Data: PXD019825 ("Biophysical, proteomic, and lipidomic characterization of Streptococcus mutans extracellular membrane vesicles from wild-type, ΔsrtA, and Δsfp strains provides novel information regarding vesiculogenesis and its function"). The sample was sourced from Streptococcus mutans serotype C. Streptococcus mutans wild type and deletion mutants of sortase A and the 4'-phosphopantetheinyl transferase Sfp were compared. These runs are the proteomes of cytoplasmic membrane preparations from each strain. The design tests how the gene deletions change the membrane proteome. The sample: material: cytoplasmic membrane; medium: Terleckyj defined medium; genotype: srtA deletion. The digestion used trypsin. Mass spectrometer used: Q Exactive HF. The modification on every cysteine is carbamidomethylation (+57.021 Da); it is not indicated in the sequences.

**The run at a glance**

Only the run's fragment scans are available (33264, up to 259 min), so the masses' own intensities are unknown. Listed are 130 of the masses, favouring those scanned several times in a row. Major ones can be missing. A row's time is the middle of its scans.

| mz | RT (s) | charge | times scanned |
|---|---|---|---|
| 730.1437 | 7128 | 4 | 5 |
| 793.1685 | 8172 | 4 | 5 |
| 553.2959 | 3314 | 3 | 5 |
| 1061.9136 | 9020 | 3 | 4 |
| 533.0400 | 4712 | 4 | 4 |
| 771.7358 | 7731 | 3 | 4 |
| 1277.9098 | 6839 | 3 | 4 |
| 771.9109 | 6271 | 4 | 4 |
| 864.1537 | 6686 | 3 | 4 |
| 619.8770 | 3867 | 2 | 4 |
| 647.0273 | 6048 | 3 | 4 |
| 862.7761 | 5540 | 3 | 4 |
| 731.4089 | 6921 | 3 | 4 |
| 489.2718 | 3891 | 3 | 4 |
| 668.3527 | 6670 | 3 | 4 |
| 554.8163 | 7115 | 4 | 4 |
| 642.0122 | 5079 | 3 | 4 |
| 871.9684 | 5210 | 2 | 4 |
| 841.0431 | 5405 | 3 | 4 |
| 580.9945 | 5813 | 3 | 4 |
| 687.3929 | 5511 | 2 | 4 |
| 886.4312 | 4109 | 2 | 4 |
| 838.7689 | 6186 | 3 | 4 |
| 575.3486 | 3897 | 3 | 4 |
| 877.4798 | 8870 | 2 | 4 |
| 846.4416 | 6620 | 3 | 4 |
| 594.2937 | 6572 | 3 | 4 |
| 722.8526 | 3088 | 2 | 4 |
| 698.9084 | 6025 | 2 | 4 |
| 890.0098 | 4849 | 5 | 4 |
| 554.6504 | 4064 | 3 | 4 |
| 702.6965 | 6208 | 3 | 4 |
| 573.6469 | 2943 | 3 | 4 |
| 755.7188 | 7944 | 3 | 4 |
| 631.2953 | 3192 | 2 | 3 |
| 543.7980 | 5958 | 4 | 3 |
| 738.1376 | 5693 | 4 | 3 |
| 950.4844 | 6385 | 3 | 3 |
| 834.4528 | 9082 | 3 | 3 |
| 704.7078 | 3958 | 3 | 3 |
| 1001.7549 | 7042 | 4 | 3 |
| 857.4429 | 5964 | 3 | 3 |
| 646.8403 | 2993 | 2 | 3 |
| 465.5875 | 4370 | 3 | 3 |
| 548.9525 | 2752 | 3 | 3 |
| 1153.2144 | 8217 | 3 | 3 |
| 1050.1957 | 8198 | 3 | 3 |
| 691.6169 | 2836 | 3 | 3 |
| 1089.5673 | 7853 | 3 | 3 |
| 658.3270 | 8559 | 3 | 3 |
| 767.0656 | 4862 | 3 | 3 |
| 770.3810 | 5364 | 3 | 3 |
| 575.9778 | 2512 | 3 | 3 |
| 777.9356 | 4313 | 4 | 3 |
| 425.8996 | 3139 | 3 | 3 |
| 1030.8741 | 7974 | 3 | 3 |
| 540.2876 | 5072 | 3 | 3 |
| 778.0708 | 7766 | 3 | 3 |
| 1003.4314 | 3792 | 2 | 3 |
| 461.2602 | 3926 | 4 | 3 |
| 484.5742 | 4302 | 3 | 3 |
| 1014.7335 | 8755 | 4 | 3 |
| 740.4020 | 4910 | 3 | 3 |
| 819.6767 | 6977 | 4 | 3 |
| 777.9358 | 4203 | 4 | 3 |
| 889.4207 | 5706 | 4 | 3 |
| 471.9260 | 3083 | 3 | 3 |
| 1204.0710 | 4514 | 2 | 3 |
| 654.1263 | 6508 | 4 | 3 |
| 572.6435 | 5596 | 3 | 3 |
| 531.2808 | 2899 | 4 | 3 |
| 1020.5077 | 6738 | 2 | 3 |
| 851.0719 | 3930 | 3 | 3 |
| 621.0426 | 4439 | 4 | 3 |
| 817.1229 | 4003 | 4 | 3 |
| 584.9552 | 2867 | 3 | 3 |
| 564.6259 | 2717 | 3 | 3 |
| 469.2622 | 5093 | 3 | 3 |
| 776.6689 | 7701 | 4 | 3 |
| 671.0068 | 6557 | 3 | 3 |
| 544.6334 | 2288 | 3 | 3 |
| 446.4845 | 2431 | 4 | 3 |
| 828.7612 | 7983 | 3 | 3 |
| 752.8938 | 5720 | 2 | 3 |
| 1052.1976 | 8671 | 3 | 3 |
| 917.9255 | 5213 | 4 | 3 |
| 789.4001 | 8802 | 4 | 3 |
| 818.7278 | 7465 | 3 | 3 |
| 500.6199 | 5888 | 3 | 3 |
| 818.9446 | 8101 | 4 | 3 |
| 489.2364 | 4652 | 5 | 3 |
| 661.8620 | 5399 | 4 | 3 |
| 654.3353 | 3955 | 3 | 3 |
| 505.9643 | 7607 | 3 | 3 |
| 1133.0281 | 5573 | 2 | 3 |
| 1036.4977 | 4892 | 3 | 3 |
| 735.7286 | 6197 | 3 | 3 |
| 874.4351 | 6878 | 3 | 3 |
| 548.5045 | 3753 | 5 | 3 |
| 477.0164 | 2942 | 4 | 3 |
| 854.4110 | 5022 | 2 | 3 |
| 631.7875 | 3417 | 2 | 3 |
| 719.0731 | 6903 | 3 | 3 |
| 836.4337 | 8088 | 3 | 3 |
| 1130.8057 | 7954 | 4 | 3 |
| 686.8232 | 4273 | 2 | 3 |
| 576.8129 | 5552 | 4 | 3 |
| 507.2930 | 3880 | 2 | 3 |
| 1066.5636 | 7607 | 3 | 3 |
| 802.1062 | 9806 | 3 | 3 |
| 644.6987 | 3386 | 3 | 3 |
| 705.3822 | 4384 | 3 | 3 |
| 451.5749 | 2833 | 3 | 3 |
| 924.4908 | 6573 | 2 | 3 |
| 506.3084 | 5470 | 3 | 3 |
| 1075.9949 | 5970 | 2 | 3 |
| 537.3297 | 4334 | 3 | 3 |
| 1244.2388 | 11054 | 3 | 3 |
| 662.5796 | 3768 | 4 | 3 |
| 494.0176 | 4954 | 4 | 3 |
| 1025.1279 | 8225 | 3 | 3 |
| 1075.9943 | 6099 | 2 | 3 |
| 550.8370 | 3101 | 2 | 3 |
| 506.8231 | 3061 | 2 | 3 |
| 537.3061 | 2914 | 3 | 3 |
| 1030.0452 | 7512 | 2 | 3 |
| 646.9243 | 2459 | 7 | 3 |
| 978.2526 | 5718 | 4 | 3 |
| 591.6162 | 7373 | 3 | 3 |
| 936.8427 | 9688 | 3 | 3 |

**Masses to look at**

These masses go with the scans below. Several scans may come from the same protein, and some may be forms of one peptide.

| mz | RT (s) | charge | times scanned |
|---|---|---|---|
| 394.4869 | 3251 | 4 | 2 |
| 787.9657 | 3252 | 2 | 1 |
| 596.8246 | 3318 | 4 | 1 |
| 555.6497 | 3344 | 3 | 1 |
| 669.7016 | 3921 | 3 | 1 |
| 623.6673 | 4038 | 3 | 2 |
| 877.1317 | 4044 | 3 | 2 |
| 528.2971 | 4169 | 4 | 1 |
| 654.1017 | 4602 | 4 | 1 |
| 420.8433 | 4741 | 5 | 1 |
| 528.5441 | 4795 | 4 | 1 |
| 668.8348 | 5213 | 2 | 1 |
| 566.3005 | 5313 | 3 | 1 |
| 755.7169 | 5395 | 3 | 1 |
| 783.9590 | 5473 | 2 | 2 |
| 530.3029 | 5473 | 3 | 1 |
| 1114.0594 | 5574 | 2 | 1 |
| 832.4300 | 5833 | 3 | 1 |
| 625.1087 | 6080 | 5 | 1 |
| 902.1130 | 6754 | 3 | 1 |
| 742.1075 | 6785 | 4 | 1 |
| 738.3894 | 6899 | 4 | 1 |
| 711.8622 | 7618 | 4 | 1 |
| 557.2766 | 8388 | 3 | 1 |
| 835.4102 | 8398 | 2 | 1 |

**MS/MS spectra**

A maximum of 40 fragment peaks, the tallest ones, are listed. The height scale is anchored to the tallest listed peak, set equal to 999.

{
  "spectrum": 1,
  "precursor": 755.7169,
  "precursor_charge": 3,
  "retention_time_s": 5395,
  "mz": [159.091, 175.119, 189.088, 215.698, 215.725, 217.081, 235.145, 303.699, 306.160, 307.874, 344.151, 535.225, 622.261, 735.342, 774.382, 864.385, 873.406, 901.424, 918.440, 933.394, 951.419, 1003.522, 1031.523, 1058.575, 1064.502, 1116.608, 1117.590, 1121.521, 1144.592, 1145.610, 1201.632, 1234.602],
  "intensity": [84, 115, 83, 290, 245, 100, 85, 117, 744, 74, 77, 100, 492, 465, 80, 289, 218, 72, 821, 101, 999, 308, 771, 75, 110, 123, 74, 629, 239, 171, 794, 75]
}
Likeliest peptide: RIFNNESGLLGISELSNDMR (near certain)
Protein: Acetate kinase (ackA, Q8DS57)
Peak labels:
y1 +R: 175.12
y2 +M: 306.16
y4 +ND: 535.23
y5 +S: 622.26
y6 +L: 735.34
y7 +E: 864.39
y8 +S: 951.42
y9 +I: 1064.50
y10 +G: 1121.52
y11 +L: 1234.60
b6: 774.38
b8 +SG: 918.44
b9 +L: 1031.52
b10 +L: 1144.59
b11 +G: 1201.63
y8-H2O: 933.39
b8-NH3: 901.42
a9: 1003.52
a10: 1116.61
int ES-CO: 189.09
int ES: 217.08

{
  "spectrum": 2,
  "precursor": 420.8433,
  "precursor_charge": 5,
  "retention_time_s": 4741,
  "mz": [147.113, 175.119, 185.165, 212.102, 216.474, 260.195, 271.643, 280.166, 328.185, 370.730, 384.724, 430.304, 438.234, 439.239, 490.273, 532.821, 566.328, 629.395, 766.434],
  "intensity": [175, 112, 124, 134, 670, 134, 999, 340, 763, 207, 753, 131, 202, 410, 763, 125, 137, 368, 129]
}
Likeliest peptide: VEELALLAPLHNKANAAGIR (toss-up)
Protein: Acetate kinase (ackA, Q8DS57), if the peptide is right
Peak labels:
y1 +R: 175.12
y7-NH3 2+: 328.19

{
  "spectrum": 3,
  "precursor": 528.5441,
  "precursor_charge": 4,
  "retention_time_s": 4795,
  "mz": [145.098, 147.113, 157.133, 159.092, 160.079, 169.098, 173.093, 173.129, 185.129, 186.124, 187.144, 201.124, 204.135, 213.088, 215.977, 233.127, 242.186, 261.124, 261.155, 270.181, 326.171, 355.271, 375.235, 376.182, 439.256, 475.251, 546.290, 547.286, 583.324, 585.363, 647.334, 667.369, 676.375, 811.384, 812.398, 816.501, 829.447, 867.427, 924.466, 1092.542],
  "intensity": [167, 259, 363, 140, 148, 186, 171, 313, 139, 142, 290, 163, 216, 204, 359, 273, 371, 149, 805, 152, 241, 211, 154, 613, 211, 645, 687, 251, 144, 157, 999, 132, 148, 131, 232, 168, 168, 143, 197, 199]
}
Likeliest peptide: LKLITVHMGN(deam)GVSLTAVDGGK (very likely)
Protein: Acetate kinase (ackA, Q8DS57)
Peak labels:
y1 +K: 147.11
y2 +G: 204.14
y3 +G: 261.16
y4 +D: 376.18
y5 +V: 475.25
y6 +A: 546.29
y7 +T: 647.33
b2 +LK: 242.19
b3 +L: 355.27
b11 2+: 583.32
b13 2+ +VS: 676.38
y2-H2O: 186.12
y9-H2O: 829.45
b13-H2O 2+: 667.37
int TA-CO: 145.10
int TA: 173.09
int TV-CO: 173.13
int TV: 201.12

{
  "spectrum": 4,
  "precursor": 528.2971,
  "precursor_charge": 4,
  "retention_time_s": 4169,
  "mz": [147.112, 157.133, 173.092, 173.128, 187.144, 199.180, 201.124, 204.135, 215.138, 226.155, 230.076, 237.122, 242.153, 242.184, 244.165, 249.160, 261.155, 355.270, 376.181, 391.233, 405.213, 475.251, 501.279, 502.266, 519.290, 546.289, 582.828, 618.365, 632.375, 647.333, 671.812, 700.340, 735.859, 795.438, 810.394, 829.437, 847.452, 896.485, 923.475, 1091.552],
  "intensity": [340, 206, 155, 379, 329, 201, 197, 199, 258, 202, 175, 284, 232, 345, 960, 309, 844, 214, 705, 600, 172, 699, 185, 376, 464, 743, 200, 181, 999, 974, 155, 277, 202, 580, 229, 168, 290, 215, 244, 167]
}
Compared with scan 3, this peptide measures about 0.99 Da lighter. The peaks in common include scan 3's b3, y1, y2, y3, y4, y5, y6 and y7. Shifted by that mass, divided by the ion's charge: that scan's b11 2+ to 582.83.
Likeliest peptide: LKLITVHMGNGVSLTAVDGGK (near certain)
Protein: Acetate kinase (ackA, Q8DS57)
Peak labels:
y1 +K: 147.11
y2 +G: 204.14
y3 +G: 261.16
y4 +D: 376.18
y5 +V: 475.25
y6 +A: 546.29
y7 +T: 647.33
y9 +SL: 847.45
y11 2+ +GV: 502.27
b2 +LK: 242.18
b3 +L: 355.27
b11 2+: 582.83
b12 2+ +V: 632.38
y9-H2O: 829.44
int TA: 173.09
int TV-CO: 173.13
int IT-CO: 187.14
int TV: 201.12
int IT: 215.14
int DGG: 230.08

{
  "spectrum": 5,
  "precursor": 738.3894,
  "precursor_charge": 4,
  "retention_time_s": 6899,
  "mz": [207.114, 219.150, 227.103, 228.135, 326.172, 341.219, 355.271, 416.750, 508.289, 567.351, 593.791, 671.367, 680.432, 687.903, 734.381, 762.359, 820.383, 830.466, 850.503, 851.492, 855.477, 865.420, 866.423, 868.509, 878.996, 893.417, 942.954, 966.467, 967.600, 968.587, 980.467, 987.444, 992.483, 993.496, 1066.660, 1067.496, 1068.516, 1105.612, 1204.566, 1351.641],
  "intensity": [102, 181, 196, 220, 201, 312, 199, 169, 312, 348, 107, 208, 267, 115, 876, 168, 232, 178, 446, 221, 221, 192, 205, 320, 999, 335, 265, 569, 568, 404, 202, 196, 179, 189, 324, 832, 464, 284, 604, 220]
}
Likeliest peptide: KILPDITSVVVFDTAFHTTMPEVAYR (near certain)
Protein: Acetate kinase (ackA, Q8DS57)
Peak labels:
y4: 508.29
y6 +PE: 734.38
y7 +M: 865.42
y8 +T: 966.47
y10 +HT: 1204.57
y11 +F: 1351.64
y13 2+ +TA: 762.36
y15 2+ +FD: 893.42
y16 2+ +V: 942.95
y17 2+ +V: 992.48
b3 +KIL: 355.27
b5 +PD: 567.35
b6 +I: 680.43
b8 +TS: 868.51
b9 +V: 967.60
b10 +V: 1066.66
y10-H2O 2+: 593.79
b8-H2O: 850.50
b8-NH3: 851.49
int PE: 227.10
int LPD: 326.17
y7 isotope: 866.42

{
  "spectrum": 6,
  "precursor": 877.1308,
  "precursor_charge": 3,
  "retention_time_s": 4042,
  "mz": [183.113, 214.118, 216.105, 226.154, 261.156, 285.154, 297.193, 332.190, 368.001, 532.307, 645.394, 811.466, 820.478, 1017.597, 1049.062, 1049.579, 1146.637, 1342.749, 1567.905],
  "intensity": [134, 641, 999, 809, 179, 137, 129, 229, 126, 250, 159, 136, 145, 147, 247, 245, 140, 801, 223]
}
Likeliest peptide: GVGATM(ox)TEVEAPKPVETTGIISIANK (very likely)
Protein: Putative 40K cell wall protein (D4AHF2)
Peak labels:
y2 +NK: 261.16
y3 +A: 332.19
y5 +SI: 532.31
y6 +I: 645.39
y10: 1017.60
y11 +E: 1146.64
y13 +PV: 1342.75
y15 +PK: 1567.91
y20 2+: 1049.06
b3 +GVG: 214.12
b4 +A: 285.15
y16-NH3 2+: 811.47
int PK: 226.15
int APK: 297.19

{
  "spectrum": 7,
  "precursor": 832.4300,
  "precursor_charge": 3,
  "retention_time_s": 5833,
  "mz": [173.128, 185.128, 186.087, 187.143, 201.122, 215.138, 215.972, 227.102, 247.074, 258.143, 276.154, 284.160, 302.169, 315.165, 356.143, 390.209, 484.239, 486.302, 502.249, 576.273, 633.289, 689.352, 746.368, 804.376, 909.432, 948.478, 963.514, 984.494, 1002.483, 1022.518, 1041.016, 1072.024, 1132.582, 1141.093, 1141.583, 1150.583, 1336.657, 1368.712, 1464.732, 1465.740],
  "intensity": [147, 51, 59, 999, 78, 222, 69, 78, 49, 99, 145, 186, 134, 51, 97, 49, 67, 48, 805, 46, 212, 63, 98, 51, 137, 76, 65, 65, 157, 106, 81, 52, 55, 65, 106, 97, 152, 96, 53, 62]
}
Likeliest peptide: TISINAGSSSLKWQLYLMPEEK (near certain)
Protein: Acetate kinase (ackA, Q8DS57)
Peak labels:
y2 +EK: 276.15
y4 +PE: 502.25
y5 +M: 633.29
y6 +L: 746.37
y7 +Y: 909.43
y8 +L: 1022.52
y9 +Q: 1150.58
y10 +W: 1336.66
y11 +K: 1464.73
y16 2+: 948.48
y18 2+ +NA: 1041.02
b2 +TI: 215.14
b3 +S: 302.17
y2-H2O: 258.14
y4-H2O: 484.24
b3-H2O: 284.16
a2: 187.14
int IS-CO: 173.13
int NA: 186.09
int IS: 201.12
int PE: 227.10
int SIN: 315.17
int PEE: 356.14
y11 isotope: 1465.74

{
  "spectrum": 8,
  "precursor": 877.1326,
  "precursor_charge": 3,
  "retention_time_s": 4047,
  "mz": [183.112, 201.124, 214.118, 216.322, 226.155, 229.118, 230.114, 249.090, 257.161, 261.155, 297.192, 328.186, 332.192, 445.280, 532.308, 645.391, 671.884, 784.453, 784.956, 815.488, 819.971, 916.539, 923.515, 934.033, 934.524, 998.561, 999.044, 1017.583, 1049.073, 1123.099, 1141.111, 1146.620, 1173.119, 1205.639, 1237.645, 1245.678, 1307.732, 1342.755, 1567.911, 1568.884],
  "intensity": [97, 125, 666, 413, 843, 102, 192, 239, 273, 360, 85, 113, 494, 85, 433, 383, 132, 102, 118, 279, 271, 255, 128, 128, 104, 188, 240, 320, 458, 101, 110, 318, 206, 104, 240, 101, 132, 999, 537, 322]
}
Same precursor as scan 6 and at about the same time. Recurring here: scan 6's y3, y5, y6, y10, y11, y13, y15 and y20 2+.
Likeliest peptide: GVGATM(ox)TEVEAPKPVETTGIISIANK (near certain)
Protein: Putative 40K cell wall protein (D4AHF2)
Peak labels:
y2 +NK: 261.16
y3 +A: 332.19
y4 +I: 445.28
y5 +S: 532.31
y6 +I: 645.39
y8 +GI: 815.49
y9 +T: 916.54
y10 +T: 1017.58
y11 +E: 1146.62
y13 +PV: 1342.76
y13 2+: 671.88
y15 +PK: 1567.91
y15 2+: 784.45
y16 2+ +A: 819.97
y18 2+ +VE: 934.03
y19 2+ +E: 998.56
y20 2+ +T: 1049.07
y22 2+ +TM(ox): 1173.12
b3 +GVG: 214.12
y22-CH4SO 2+: 1141.11
int IS-H2O: 183.11
int IS: 201.12
int PK: 226.16
int EV: 229.12
int GAT: 230.11
int TM(ox): 249.09
int APK: 297.19
y15 2+ isotope: 784.96

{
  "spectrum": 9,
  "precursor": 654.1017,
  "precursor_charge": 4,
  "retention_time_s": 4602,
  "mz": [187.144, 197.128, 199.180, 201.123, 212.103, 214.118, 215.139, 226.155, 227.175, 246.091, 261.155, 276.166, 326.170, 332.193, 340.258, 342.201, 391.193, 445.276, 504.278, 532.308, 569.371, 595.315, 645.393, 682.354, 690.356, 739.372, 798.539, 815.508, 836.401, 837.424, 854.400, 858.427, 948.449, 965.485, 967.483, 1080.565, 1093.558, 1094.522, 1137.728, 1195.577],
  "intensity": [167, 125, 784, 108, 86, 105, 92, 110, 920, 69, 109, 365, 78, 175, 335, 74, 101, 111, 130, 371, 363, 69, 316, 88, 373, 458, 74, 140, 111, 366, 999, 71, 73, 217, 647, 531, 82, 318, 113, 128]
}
Against scan 6, the neutral mass is about 15.99 Da lighter. The peaks in common include that scan's b3, y2, y3, y5 and y6.
Likeliest peptide: GVGATMTEVEAPKPVETTGIISIANK (very likely)
Protein: Putative 40K cell wall protein (D4AHF2)
Peak labels:
y2 +NK: 261.16
y3 +A: 332.19
y4 +I: 445.28
y5 +S: 532.31
y6 +I: 645.39
b3 +GVG: 214.12
Apparently also in the isolation window: LTEQFWLDTR (2+, m/z 654.83): b2 215.14, y2 276.17, y3 391.19, y4 504.28, y5 690.36, y6 837.42, y7 965.49, y8 1094.52, y9 1195.58

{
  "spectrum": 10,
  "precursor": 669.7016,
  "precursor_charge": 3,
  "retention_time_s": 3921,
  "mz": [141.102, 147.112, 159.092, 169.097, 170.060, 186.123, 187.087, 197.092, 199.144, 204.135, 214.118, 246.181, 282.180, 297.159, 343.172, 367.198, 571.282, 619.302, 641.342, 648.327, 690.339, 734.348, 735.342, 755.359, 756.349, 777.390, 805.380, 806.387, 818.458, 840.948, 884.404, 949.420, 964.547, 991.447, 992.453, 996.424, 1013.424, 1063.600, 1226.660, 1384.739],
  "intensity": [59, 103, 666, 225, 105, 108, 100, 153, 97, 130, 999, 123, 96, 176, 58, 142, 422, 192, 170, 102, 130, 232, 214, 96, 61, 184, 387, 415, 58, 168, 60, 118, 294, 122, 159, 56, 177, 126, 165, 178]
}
Likeliest peptide: VNLPAQGTYVFTNKVEVK (very likely)
Protein: Putative 40K cell wall protein (D4AHF2)
Peak labels:
y1 +K: 147.11
y2 +V: 246.18
y8: 964.55
y9 +V: 1063.60
y10 +Y: 1226.66
y12 +GT: 1384.74
y15 2+ +PAQ: 840.95
b2 +VN: 214.12
b2-NH3: 197.09
a2: 186.12
int LPA: 282.18

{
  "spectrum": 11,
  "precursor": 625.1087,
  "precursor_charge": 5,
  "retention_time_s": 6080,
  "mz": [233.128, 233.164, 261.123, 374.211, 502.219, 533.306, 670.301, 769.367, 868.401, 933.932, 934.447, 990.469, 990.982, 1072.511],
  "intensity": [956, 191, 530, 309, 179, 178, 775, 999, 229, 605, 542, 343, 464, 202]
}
Likeliest peptide: TGDLDPAVIPYLMDNTEDFKTPEDIRR (toss-up)
Protein: Acetate kinase (ackA, Q8DS57), if the peptide is right
Peak labels:
y14 2+: 868.40
y15 2+ +M: 933.93
y16 2+ +L: 990.47
b5: 502.22
b7 +PA: 670.30
b8 +V: 769.37
int PY-CO: 233.13
int PY: 261.12

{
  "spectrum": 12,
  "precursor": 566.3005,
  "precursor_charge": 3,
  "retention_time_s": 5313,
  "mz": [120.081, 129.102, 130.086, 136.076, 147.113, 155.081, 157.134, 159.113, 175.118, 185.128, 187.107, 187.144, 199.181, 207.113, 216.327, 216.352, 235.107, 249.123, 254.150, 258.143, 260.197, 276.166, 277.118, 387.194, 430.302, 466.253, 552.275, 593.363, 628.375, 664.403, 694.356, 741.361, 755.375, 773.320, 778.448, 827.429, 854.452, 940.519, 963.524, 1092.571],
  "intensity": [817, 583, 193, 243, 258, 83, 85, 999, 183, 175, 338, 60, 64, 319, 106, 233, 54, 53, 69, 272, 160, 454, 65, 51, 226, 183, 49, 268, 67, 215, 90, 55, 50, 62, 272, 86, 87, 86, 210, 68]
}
Likeliest peptide: SVALSFEGQNAYGLLK (near certain)
Protein: a variant or close relative of Peptide chain release factor 2 (prfB, A0AAX1K595)
Peak labels:
y1 +K: 147.11
y2 +L: 260.20
y3 2+ +L: 187.14
y4 +G: 430.30
y5 +Y: 593.36
y6 +A: 664.40
y7 +N: 778.45
y9 +GQ: 963.52
y10 +E: 1092.57
b2 +SV: 187.11
b3 +A: 258.14
y1-H2O: 129.10
y1-NH3: 130.09
a2: 159.11
int AL-CO: 157.13
int AL: 185.13
int SF-CO: 207.11
int SF: 235.11
int FE-CO: 249.12
int FE: 277.12
imm F: 120.08
imm Y: 136.08

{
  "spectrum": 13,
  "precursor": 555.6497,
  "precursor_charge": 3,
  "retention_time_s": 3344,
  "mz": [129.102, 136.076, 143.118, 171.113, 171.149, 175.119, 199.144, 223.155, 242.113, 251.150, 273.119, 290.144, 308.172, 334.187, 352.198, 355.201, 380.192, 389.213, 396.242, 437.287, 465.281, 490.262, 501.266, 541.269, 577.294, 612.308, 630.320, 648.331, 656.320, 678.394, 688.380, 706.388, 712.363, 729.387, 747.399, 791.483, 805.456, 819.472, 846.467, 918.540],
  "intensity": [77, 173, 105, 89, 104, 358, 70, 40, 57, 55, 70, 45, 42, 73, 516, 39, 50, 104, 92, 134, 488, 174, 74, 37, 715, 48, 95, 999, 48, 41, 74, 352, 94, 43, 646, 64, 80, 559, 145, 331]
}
Likeliest peptide: LTHIPSGIVVASTVDR (near certain)
Protein: Peptide chain release factor 2 (prfB, A0AAX1K595)
Peak labels:
y1 +R: 175.12
y2 +D: 290.14
y3 +V: 389.21
y4 +T: 490.26
y5 +S: 577.29
y6 +A: 648.33
y7 +V: 747.40
y8 +V: 846.47
b3 +LTH: 352.20
b4 +I: 465.28
b7 +PSG: 706.39
b8 +I: 819.47
b9 +V: 918.54
y2-NH3: 273.12
y6-H2O: 630.32
y7-H2O: 729.39
b3-H2O: 334.19
b7-H2O: 688.38
a4: 437.29
a7: 678.39
int GI-CO: 143.12
int GI: 171.11
int VV-CO: 171.15
int VV: 199.14
int HI-CO: 223.16
int PSG: 242.11
int HI: 251.15

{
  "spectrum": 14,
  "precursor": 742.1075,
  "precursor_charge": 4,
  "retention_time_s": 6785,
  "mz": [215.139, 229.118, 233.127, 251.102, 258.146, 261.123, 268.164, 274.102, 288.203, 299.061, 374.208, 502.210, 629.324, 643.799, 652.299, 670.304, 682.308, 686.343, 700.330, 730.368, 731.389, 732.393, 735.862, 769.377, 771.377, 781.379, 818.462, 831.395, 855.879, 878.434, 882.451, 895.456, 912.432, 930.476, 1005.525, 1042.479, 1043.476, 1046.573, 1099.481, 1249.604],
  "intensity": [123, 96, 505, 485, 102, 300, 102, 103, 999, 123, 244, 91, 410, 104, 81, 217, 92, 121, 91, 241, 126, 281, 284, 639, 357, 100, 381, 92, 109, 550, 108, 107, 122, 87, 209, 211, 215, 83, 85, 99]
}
Likeliest peptide: TGDLDPAVIPYLMDNTEDFKTPEDIR (very likely)
Protein: Acetate kinase (ackA, Q8DS57)
Peak labels:
y2 +IR: 288.20
y5 +PED: 629.32
y6 +T: 730.37
y8 +FK: 1005.53
y10 +ED: 1249.60
y14 2+: 855.88
y15 2+ +L: 912.43
y17 2+ +PY: 1042.48
b3 +TGD: 274.10
b5 +LD: 502.21
b7 +PA: 670.30
b8 +V: 769.38
b9 +I: 882.45
b7-H2O: 652.30
int DL: 229.12
int PY-CO: 233.13
int PY: 261.12
int PAV: 268.16
int IPY: 374.21

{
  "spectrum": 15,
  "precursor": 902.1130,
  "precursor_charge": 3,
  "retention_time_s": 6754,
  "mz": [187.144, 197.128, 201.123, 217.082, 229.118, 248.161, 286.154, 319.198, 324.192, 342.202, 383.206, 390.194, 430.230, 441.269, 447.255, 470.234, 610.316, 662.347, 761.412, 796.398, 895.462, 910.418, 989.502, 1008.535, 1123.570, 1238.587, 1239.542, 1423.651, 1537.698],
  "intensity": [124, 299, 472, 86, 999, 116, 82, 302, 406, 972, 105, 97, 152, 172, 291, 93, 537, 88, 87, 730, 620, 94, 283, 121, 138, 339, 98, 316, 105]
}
Likeliest peptide: EVLVPVWSEQNGQDDIVWYQATK (near certain)
Protein: Putative 40K cell wall protein (D4AHF2)
Peak labels:
y2 +TK: 248.16
y3 +A: 319.20
y4 +Q: 447.26
y5 +Y: 610.32
y6 +W: 796.40
y7 +V: 895.46
y8 +I: 1008.54
y9 +D: 1123.57
y10 +D: 1238.59
y13 +NGQ: 1537.70
b2 +EV: 229.12
b3 +L: 342.20
b4 +V: 441.27
y4-NH3: 430.23
y6-NH3 2+: 390.19
b3-H2O: 324.19
a2: 201.12
int VP: 197.13
int SE: 217.08
int VW: 286.15
int PVW: 383.21

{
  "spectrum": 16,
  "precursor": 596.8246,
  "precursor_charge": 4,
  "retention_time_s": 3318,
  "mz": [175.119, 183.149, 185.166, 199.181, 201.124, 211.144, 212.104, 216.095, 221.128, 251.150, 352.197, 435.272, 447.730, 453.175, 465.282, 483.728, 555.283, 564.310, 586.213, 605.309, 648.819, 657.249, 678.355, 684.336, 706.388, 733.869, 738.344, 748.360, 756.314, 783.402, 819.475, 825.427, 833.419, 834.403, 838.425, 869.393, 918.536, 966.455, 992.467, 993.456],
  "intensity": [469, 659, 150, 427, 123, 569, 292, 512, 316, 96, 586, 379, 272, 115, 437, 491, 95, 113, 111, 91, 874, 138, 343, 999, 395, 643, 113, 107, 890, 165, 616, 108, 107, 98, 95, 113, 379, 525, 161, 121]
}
Relative to scan 13, this peptide measures about 719.34 Da heavier. Recurring here: that scan's b3, b4, b7, b8, b9 and y1.
Likeliest peptide: LTHIPSGIVVASTVDRTQYGNR (near certain)
Protein: Peptide chain release factor 2 (prfB, A0AAX1K595)
Peak labels:
y1 +R: 175.12
y6: 738.34
y7 2+ +R: 447.73
y10 2+ +TVD: 605.31
y11 2+ +S: 648.82
y12 2+ +A: 684.34
y13 2+ +V: 733.87
y14 2+ +V: 783.40
y19 3+: 678.36
b3 +LTH: 352.20
b4 +I: 465.28
b7 +PSG: 706.39
b8 +I: 819.48
b9 +V: 918.54
y8-NH3: 992.47
int IP-CO: 183.15
int TV: 201.12
int IP: 211.14
int HI: 251.15

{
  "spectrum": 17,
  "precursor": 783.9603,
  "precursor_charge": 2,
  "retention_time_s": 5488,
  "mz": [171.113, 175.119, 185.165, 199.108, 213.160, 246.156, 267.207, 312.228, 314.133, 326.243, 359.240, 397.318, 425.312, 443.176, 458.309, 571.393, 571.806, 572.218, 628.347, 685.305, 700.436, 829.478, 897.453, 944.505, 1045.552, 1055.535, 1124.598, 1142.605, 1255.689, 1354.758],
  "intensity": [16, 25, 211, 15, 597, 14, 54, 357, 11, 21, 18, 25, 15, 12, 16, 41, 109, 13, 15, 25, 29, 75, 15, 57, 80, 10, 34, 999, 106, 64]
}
Likeliest peptide: VLVIPTDEELVIAR (near certain)
Protein: Acetate kinase (ackA, Q8DS57)
Peak labels:
y1 +R: 175.12
y2 +A: 246.16
y3 +I: 359.24
y4 +V: 458.31
y5 +L: 571.39
y6 +E: 700.44
y7 +E: 829.48
y8 +D: 944.51
y9 +T: 1045.55
y10 +P: 1142.61
y10 2+: 571.81
y11 +I: 1255.69
y11 2+: 628.35
y12 +V: 1354.76
b2 +VL: 213.16
b3 +V: 312.23
b4 +I: 425.31
y10-H2O: 1124.60
a2: 185.17
a4: 397.32
int PT-CO: 171.11
int PT: 199.11
int PTD: 314.13
int LVI: 326.24
int PTDE: 443.18
int PTDEE: 572.22
int PTDEEL: 685.31

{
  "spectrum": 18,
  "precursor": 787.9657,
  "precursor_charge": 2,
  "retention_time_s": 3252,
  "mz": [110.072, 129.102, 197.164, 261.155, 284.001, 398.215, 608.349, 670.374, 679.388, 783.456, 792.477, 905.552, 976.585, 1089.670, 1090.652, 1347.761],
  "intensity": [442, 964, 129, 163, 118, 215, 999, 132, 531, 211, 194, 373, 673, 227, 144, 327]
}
Likeliest peptide: KVEELALLAPLHNK (near certain)
Protein: Acetate kinase (ackA, Q8DS57)
Peak labels:
y2 +NK: 261.16
y3 +H: 398.22
y5 +PL: 608.35
y6 +A: 679.39
y7 +L: 792.48
y8 +L: 905.55
y9 +A: 976.59
y10 +L: 1089.67
y12 +EE: 1347.76
b6: 670.37
b7 +L: 783.46
y1-H2O: 129.10
imm H: 110.07

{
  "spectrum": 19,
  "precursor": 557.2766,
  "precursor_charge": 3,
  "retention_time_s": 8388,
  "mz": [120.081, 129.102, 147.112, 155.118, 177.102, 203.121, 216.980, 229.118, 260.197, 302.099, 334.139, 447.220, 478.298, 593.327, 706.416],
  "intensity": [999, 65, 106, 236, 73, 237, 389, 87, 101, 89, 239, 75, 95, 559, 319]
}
Likeliest peptide: VMDGELDGFIDAFLK (very likely)
Protein: Peptide chain release factor 2 (prfB, A0AAX1K595)
Peak labels:
y1 +K: 147.11
y2 +L: 260.20
y4 +AF: 478.30
y5 +D: 593.33
y6 +I: 706.42
y1-H2O: 129.10
a2: 203.12
int LD: 229.12
int DGE: 302.10
int DAF: 334.14
int FIDA: 447.22
imm F: 120.08

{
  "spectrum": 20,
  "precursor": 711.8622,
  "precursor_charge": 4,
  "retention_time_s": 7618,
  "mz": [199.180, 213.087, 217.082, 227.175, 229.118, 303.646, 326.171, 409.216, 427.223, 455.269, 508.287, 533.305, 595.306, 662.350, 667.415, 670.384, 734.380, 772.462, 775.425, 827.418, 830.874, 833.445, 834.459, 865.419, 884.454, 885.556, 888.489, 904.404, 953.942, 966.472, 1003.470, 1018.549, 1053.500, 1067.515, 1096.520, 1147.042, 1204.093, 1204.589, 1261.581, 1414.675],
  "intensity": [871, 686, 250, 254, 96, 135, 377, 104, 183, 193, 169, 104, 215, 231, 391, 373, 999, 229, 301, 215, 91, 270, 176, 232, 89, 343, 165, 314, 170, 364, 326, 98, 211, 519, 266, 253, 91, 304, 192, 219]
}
Relative to scan 5, this peptide measures about 106.11 Da lighter. The peaks in common include that scan's y4, y6, y7, y8 and y10.
Likeliest peptide: ILPDITSVVVFDTAFHTTMPEVAYR with a sodium ion in place of a proton (+21.982 Da) (unlocalised) (very likely)
Protein: Acetate kinase (ackA, Q8DS57)
Peak labels:
y3 +AYR: 409.22
y4 +V: 508.29
y6 +PE: 734.38
y7 +M: 865.42
y8 +T: 966.47
y9 +T: 1067.52
y10 +H: 1204.59
y14 2+: 830.87
y15 2+ +F: 904.40
y16 2+ +V: 953.94
y17 2+ +V: 1003.47
y19 2+ +SV: 1096.52
y20 2+ +T: 1147.04
b2 +IL: 227.18
a2: 199.18
int PD: 213.09
int DI: 229.12
int LPD: 326.17

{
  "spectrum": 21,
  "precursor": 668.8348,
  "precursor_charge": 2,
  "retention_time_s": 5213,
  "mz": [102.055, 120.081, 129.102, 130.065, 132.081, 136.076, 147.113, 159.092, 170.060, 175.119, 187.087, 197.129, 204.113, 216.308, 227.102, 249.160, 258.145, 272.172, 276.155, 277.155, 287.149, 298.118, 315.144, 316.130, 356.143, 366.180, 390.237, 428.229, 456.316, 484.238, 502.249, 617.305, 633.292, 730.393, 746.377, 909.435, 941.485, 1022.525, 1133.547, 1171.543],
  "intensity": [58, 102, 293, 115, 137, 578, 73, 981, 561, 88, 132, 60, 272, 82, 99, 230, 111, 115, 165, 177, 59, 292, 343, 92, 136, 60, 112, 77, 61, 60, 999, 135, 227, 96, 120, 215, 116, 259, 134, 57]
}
Compared with scan 7, the neutral mass is about 1158.61 Da lighter. Recurring here: scan 7's y2, y4, y5, y6, y7 and y8.
Likeliest peptide: WQLYLMPEEK (near certain)
Protein: Acetate kinase (ackA, Q8DS57)
Peak labels:
y1 +K: 147.11
y2 +E: 276.16
y4 +PE: 502.25
y5 +M: 633.29
y6 +L: 746.38
y7 +Y: 909.44
y8 +L: 1022.53
b2 +WQ: 315.14
b3 +L: 428.23
y1-H2O: 129.10
y2-H2O: 258.15
y4-H2O: 484.24
y9-NH3: 1133.55
b2-NH3: 298.12
a2: 287.15
int PE: 227.10
int LY-CO: 249.16
int LY: 277.16
int PEE: 356.14
int LYL: 390.24
imm E: 102.06
imm Y: 136.08
imm W: 159.09

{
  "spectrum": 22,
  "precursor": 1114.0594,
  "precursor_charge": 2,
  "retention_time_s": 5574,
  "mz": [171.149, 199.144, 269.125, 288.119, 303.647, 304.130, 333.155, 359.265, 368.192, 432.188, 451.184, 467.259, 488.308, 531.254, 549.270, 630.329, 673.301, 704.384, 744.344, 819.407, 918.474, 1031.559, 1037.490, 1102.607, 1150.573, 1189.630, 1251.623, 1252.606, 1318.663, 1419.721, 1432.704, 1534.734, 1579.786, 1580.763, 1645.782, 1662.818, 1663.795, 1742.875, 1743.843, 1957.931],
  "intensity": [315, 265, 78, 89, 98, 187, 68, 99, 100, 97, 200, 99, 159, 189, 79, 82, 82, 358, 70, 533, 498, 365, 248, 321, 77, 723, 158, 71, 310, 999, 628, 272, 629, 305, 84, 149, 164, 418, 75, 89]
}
Likeliest peptide: VVAGGTYFNESALVDSEEVIK (near certain)
Protein: Acetate kinase (ackA, Q8DS57)
Peak labels:
y3 +VIK: 359.27
y4 +E: 488.31
y6 +SE: 704.38
y7 +D: 819.41
y8 +V: 918.47
y9 +L: 1031.56
y10 +A: 1102.61
y11 +S: 1189.63
y12 +E: 1318.66
y13 +N: 1432.70
y14 +F: 1579.79
y18: 1957.93
b2 +VV: 199.14
b6-H2O: 467.26
b7-H2O: 630.33
a2: 171.15
int ESA: 288.12

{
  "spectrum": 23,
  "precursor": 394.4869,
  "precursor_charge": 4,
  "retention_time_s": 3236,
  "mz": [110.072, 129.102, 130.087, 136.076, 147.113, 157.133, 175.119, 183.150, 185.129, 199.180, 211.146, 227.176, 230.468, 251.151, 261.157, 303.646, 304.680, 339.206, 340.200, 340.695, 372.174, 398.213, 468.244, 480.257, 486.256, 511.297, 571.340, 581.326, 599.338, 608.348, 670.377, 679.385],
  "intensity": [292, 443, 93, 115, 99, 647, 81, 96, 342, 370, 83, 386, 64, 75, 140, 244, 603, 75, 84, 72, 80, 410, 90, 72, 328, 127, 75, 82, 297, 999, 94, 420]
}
Same neutral mass as scan 18, in a different charge state and at about the same time. The peaks in common include that scan's b6, y2, y3, y5 and y6.
Likeliest peptide: KVEELALLAPLHNK (near certain)
Protein: Acetate kinase (ackA, Q8DS57)
Peak labels:
y1 +K: 147.11
y2 +N: 261.16
y3 +H: 398.21
y4 +L: 511.30
y5 +P: 608.35
y5 2+: 304.68
y6 +A: 679.39
y6 2+: 340.20
b4: 486.26
b5 +L: 599.34
b6 +A: 670.38
y1-H2O: 129.10
y1-NH3: 130.09
b2-NH3: 211.15
b3-H2O: 339.21
b4-H2O: 468.24
b5-H2O: 581.33
a5: 571.34
int LA-CO: 157.13
int LA: 185.13
int LL-CO: 199.18
int LL: 227.18
int LH: 251.15
int EEL: 372.17
imm H: 110.07

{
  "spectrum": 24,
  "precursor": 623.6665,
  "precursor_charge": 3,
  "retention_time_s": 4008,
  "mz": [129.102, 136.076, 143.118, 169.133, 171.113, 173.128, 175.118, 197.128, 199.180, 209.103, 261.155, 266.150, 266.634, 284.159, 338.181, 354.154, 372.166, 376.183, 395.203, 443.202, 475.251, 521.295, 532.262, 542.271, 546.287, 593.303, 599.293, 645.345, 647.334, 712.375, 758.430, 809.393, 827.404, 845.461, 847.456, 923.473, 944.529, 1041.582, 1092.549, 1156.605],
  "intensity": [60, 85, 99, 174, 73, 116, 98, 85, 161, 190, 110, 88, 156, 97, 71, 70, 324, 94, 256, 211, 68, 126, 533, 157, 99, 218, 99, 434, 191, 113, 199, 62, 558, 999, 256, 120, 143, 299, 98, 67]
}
Compared with scan 4, this peptide measures about 241.18 Da lighter. The peaks in common include that scan's y3, y4, y5, y6, y7 and y9.
Likeliest peptide: LITVHMGNGVSLTAVDGGK (very likely)
Protein: Acetate kinase (ackA, Q8DS57)
Peak labels:
y3 +GGK: 261.16
y4 +D: 376.18
y5 +V: 475.25
y6 +A: 546.29
y7 +T: 647.33
y9 +SL: 847.46
b9: 923.47
y1-H2O: 129.10
b11-NH3: 1092.55
a2: 199.18
Apparently also in the isolation window: YAHAVGLDPVSIIHGYR (3+, m/z 623.33): y1 175.12, y2 338.18, b3 372.17, y3 395.20, b4 443.20, y4 532.26, b5 542.27, b6 599.29, y5 645.35, b7 712.38, y6 758.43, b8 827.40, y7 845.46, y8 944.53, y9 1041.58, y10 1156.61

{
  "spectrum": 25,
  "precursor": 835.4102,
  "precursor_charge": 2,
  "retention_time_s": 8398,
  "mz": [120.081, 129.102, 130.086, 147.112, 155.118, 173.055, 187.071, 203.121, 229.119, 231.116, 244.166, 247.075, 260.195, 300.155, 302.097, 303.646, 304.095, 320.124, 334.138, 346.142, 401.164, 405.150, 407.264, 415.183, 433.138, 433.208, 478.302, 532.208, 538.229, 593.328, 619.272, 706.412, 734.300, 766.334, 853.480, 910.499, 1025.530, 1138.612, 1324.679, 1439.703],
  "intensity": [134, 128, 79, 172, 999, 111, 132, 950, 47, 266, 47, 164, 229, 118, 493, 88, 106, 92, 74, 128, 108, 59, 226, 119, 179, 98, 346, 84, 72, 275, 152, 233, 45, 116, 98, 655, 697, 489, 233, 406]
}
The same neutral mass as scan 19, in a different charge state and at about the same time. The peaks in common include scan 19's y1, y2, y4, y5 and y6.
Likeliest peptide: VMDGELDGFIDAFLK (near certain)
Protein: Peptide chain release factor 2 (prfB, A0AAX1K595)
Peak labels:
y1 +K: 147.11
y2 +L: 260.20
y3 +F: 407.26
y4 +A: 478.30
y5 +D: 593.33
y6 +I: 706.41
y7 +F: 853.48
y8 +G: 910.50
y9 +D: 1025.53
y10 +L: 1138.61
y12 +GE: 1324.68
y13 +D: 1439.70
b2 +VM: 231.12
b3 +D: 346.14
b5 +GE: 532.21
y1-H2O: 129.10
y1-NH3: 130.09
a2: 203.12
int DG: 173.06
int GE: 187.07
int LD: 229.12
int MD: 247.08
int GEL: 300.16
int DGE: 302.10
int MDG: 304.10
int DGF: 320.12
int DAF: 334.14
int DGEL: 415.18
int MDGE: 433.14
int LDGF: 433.21
imm F: 120.08

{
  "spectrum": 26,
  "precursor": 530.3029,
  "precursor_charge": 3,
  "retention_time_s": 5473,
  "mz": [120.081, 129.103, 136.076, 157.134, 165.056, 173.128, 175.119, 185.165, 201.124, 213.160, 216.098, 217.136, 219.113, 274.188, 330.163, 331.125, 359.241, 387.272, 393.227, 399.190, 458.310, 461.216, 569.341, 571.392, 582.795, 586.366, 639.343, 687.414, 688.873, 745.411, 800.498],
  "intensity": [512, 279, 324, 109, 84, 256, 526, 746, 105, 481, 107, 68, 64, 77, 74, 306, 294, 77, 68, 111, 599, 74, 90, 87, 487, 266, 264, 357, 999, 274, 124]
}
Compared with scan 17, the neutral mass is about 21.98 Da heavier. The peaks in common include that scan's b2, y1, y3, y4 and y5. Shifted by that mass, divided by the ion's charge: that scan's y10 2+ to 582.80, y11 2+ to 639.34.
Likeliest peptide: VLVIPTDEELVIAR + a sodium ion in place of a proton (+21.982 Da) (site open) (very likely)
Protein: Acetate kinase (ackA, Q8DS57)
Peak labels:
y1 +R: 175.12
y3 +IA: 359.24
y4 +V: 458.31
y5 +L: 571.39
y10 2+: 582.80
y11 2+ +I: 639.34
y12 2+ +V: 688.87
y13 2+ +L: 745.41
b2 +VL: 213.16
a2: 185.17

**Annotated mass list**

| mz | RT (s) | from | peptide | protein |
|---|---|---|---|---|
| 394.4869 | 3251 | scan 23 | KVEELALLAPLHNK | ackA |
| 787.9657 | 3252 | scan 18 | KVEELALLAPLHNK | ackA |
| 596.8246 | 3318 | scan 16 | LTHIPSGIVVASTVDRTQYGNR | prfB |
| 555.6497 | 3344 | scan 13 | LTHIPSGIVVASTVDR | prfB |
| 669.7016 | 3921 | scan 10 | VNLPAQGTYVFTNKVEVK | Putative 40K cell wall protein (D4AHF2) |
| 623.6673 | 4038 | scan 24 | LITVHMGNGVSLTAVDGGK | ackA |
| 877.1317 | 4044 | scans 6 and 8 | GVGATM(ox)TEVEAPKPVETTGIISIANK | Putative 40K cell wall protein (D4AHF2) |
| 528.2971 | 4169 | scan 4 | LKLITVHMGNGVSLTAVDGGK | ackA |
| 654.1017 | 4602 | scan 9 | GVGATMTEVEAPKPVETTGIISIANK | Putative 40K cell wall protein (D4AHF2) |
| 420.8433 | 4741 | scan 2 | VEELALLAPLHNKANAAGIR (uncertain) | ackA, if the peptide is right |
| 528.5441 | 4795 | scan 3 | LKLITVHMGN(deam)GVSLTAVDGGK | ackA |
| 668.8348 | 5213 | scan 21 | WQLYLMPEEK | ackA |
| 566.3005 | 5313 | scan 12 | SVALSFEGQNAYGLLK | a variant or close relative of prfB |
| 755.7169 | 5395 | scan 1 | RIFNNESGLLGISELSNDMR | ackA |
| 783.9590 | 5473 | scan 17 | VLVIPTDEELVIAR | ackA |
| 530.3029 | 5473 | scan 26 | VLVIPTDEELVIAR and a sodium ion in place of a proton (+21.982 Da), position not fixed by the fragments | ackA |
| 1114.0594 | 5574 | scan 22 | VVAGGTYFNESALVDSEEVIK | ackA |
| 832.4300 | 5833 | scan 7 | TISINAGSSSLKWQLYLMPEEK | ackA |
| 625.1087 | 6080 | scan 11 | TGDLDPAVIPYLMDNTEDFKTPEDIRR (uncertain) | ackA, if the peptide is right |
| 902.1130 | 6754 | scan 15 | EVLVPVWSEQNGQDDIVWYQATK | Putative 40K cell wall protein (D4AHF2) |
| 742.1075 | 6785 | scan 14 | TGDLDPAVIPYLMDNTEDFKTPEDIR | ackA |
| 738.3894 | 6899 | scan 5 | KILPDITSVVVFDTAFHTTMPEVAYR | ackA |
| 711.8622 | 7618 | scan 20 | ILPDITSVVVFDTAFHTTMPEVAYR, carrying a sodium ion in place of a proton (+21.982 Da) at an undetermined site | ackA |
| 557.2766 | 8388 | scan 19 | VMDGELDGFIDAFLK | prfB |
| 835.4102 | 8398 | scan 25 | VMDGELDGFIDAFLK | prfB |

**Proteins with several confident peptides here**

- Scans 1, 3, 4, 5, 7, 14, 17, 18, 20, 21, 22, 23, 24 and 26: 11 peptides of Acetate kinase (ackA, Q8DS57). These scans cover residues 4-25, 90-124, 135-160, 201-221, 241-286 and 378-391 of its 399 residues. Scans 2 and 11 may belong here too.
- Scans 6, 8, 9, 10 and 15: 3 peptides of Putative 40K cell wall protein (D4AHF2). These scans cover residues 428-453, 473-495 and 546-563 of its 611 residues.
- Scans 12, 13, 16, 19 and 25: 4 peptides of Peptide chain release factor 2 (prfB, A0AAX1K595) or of its close relatives.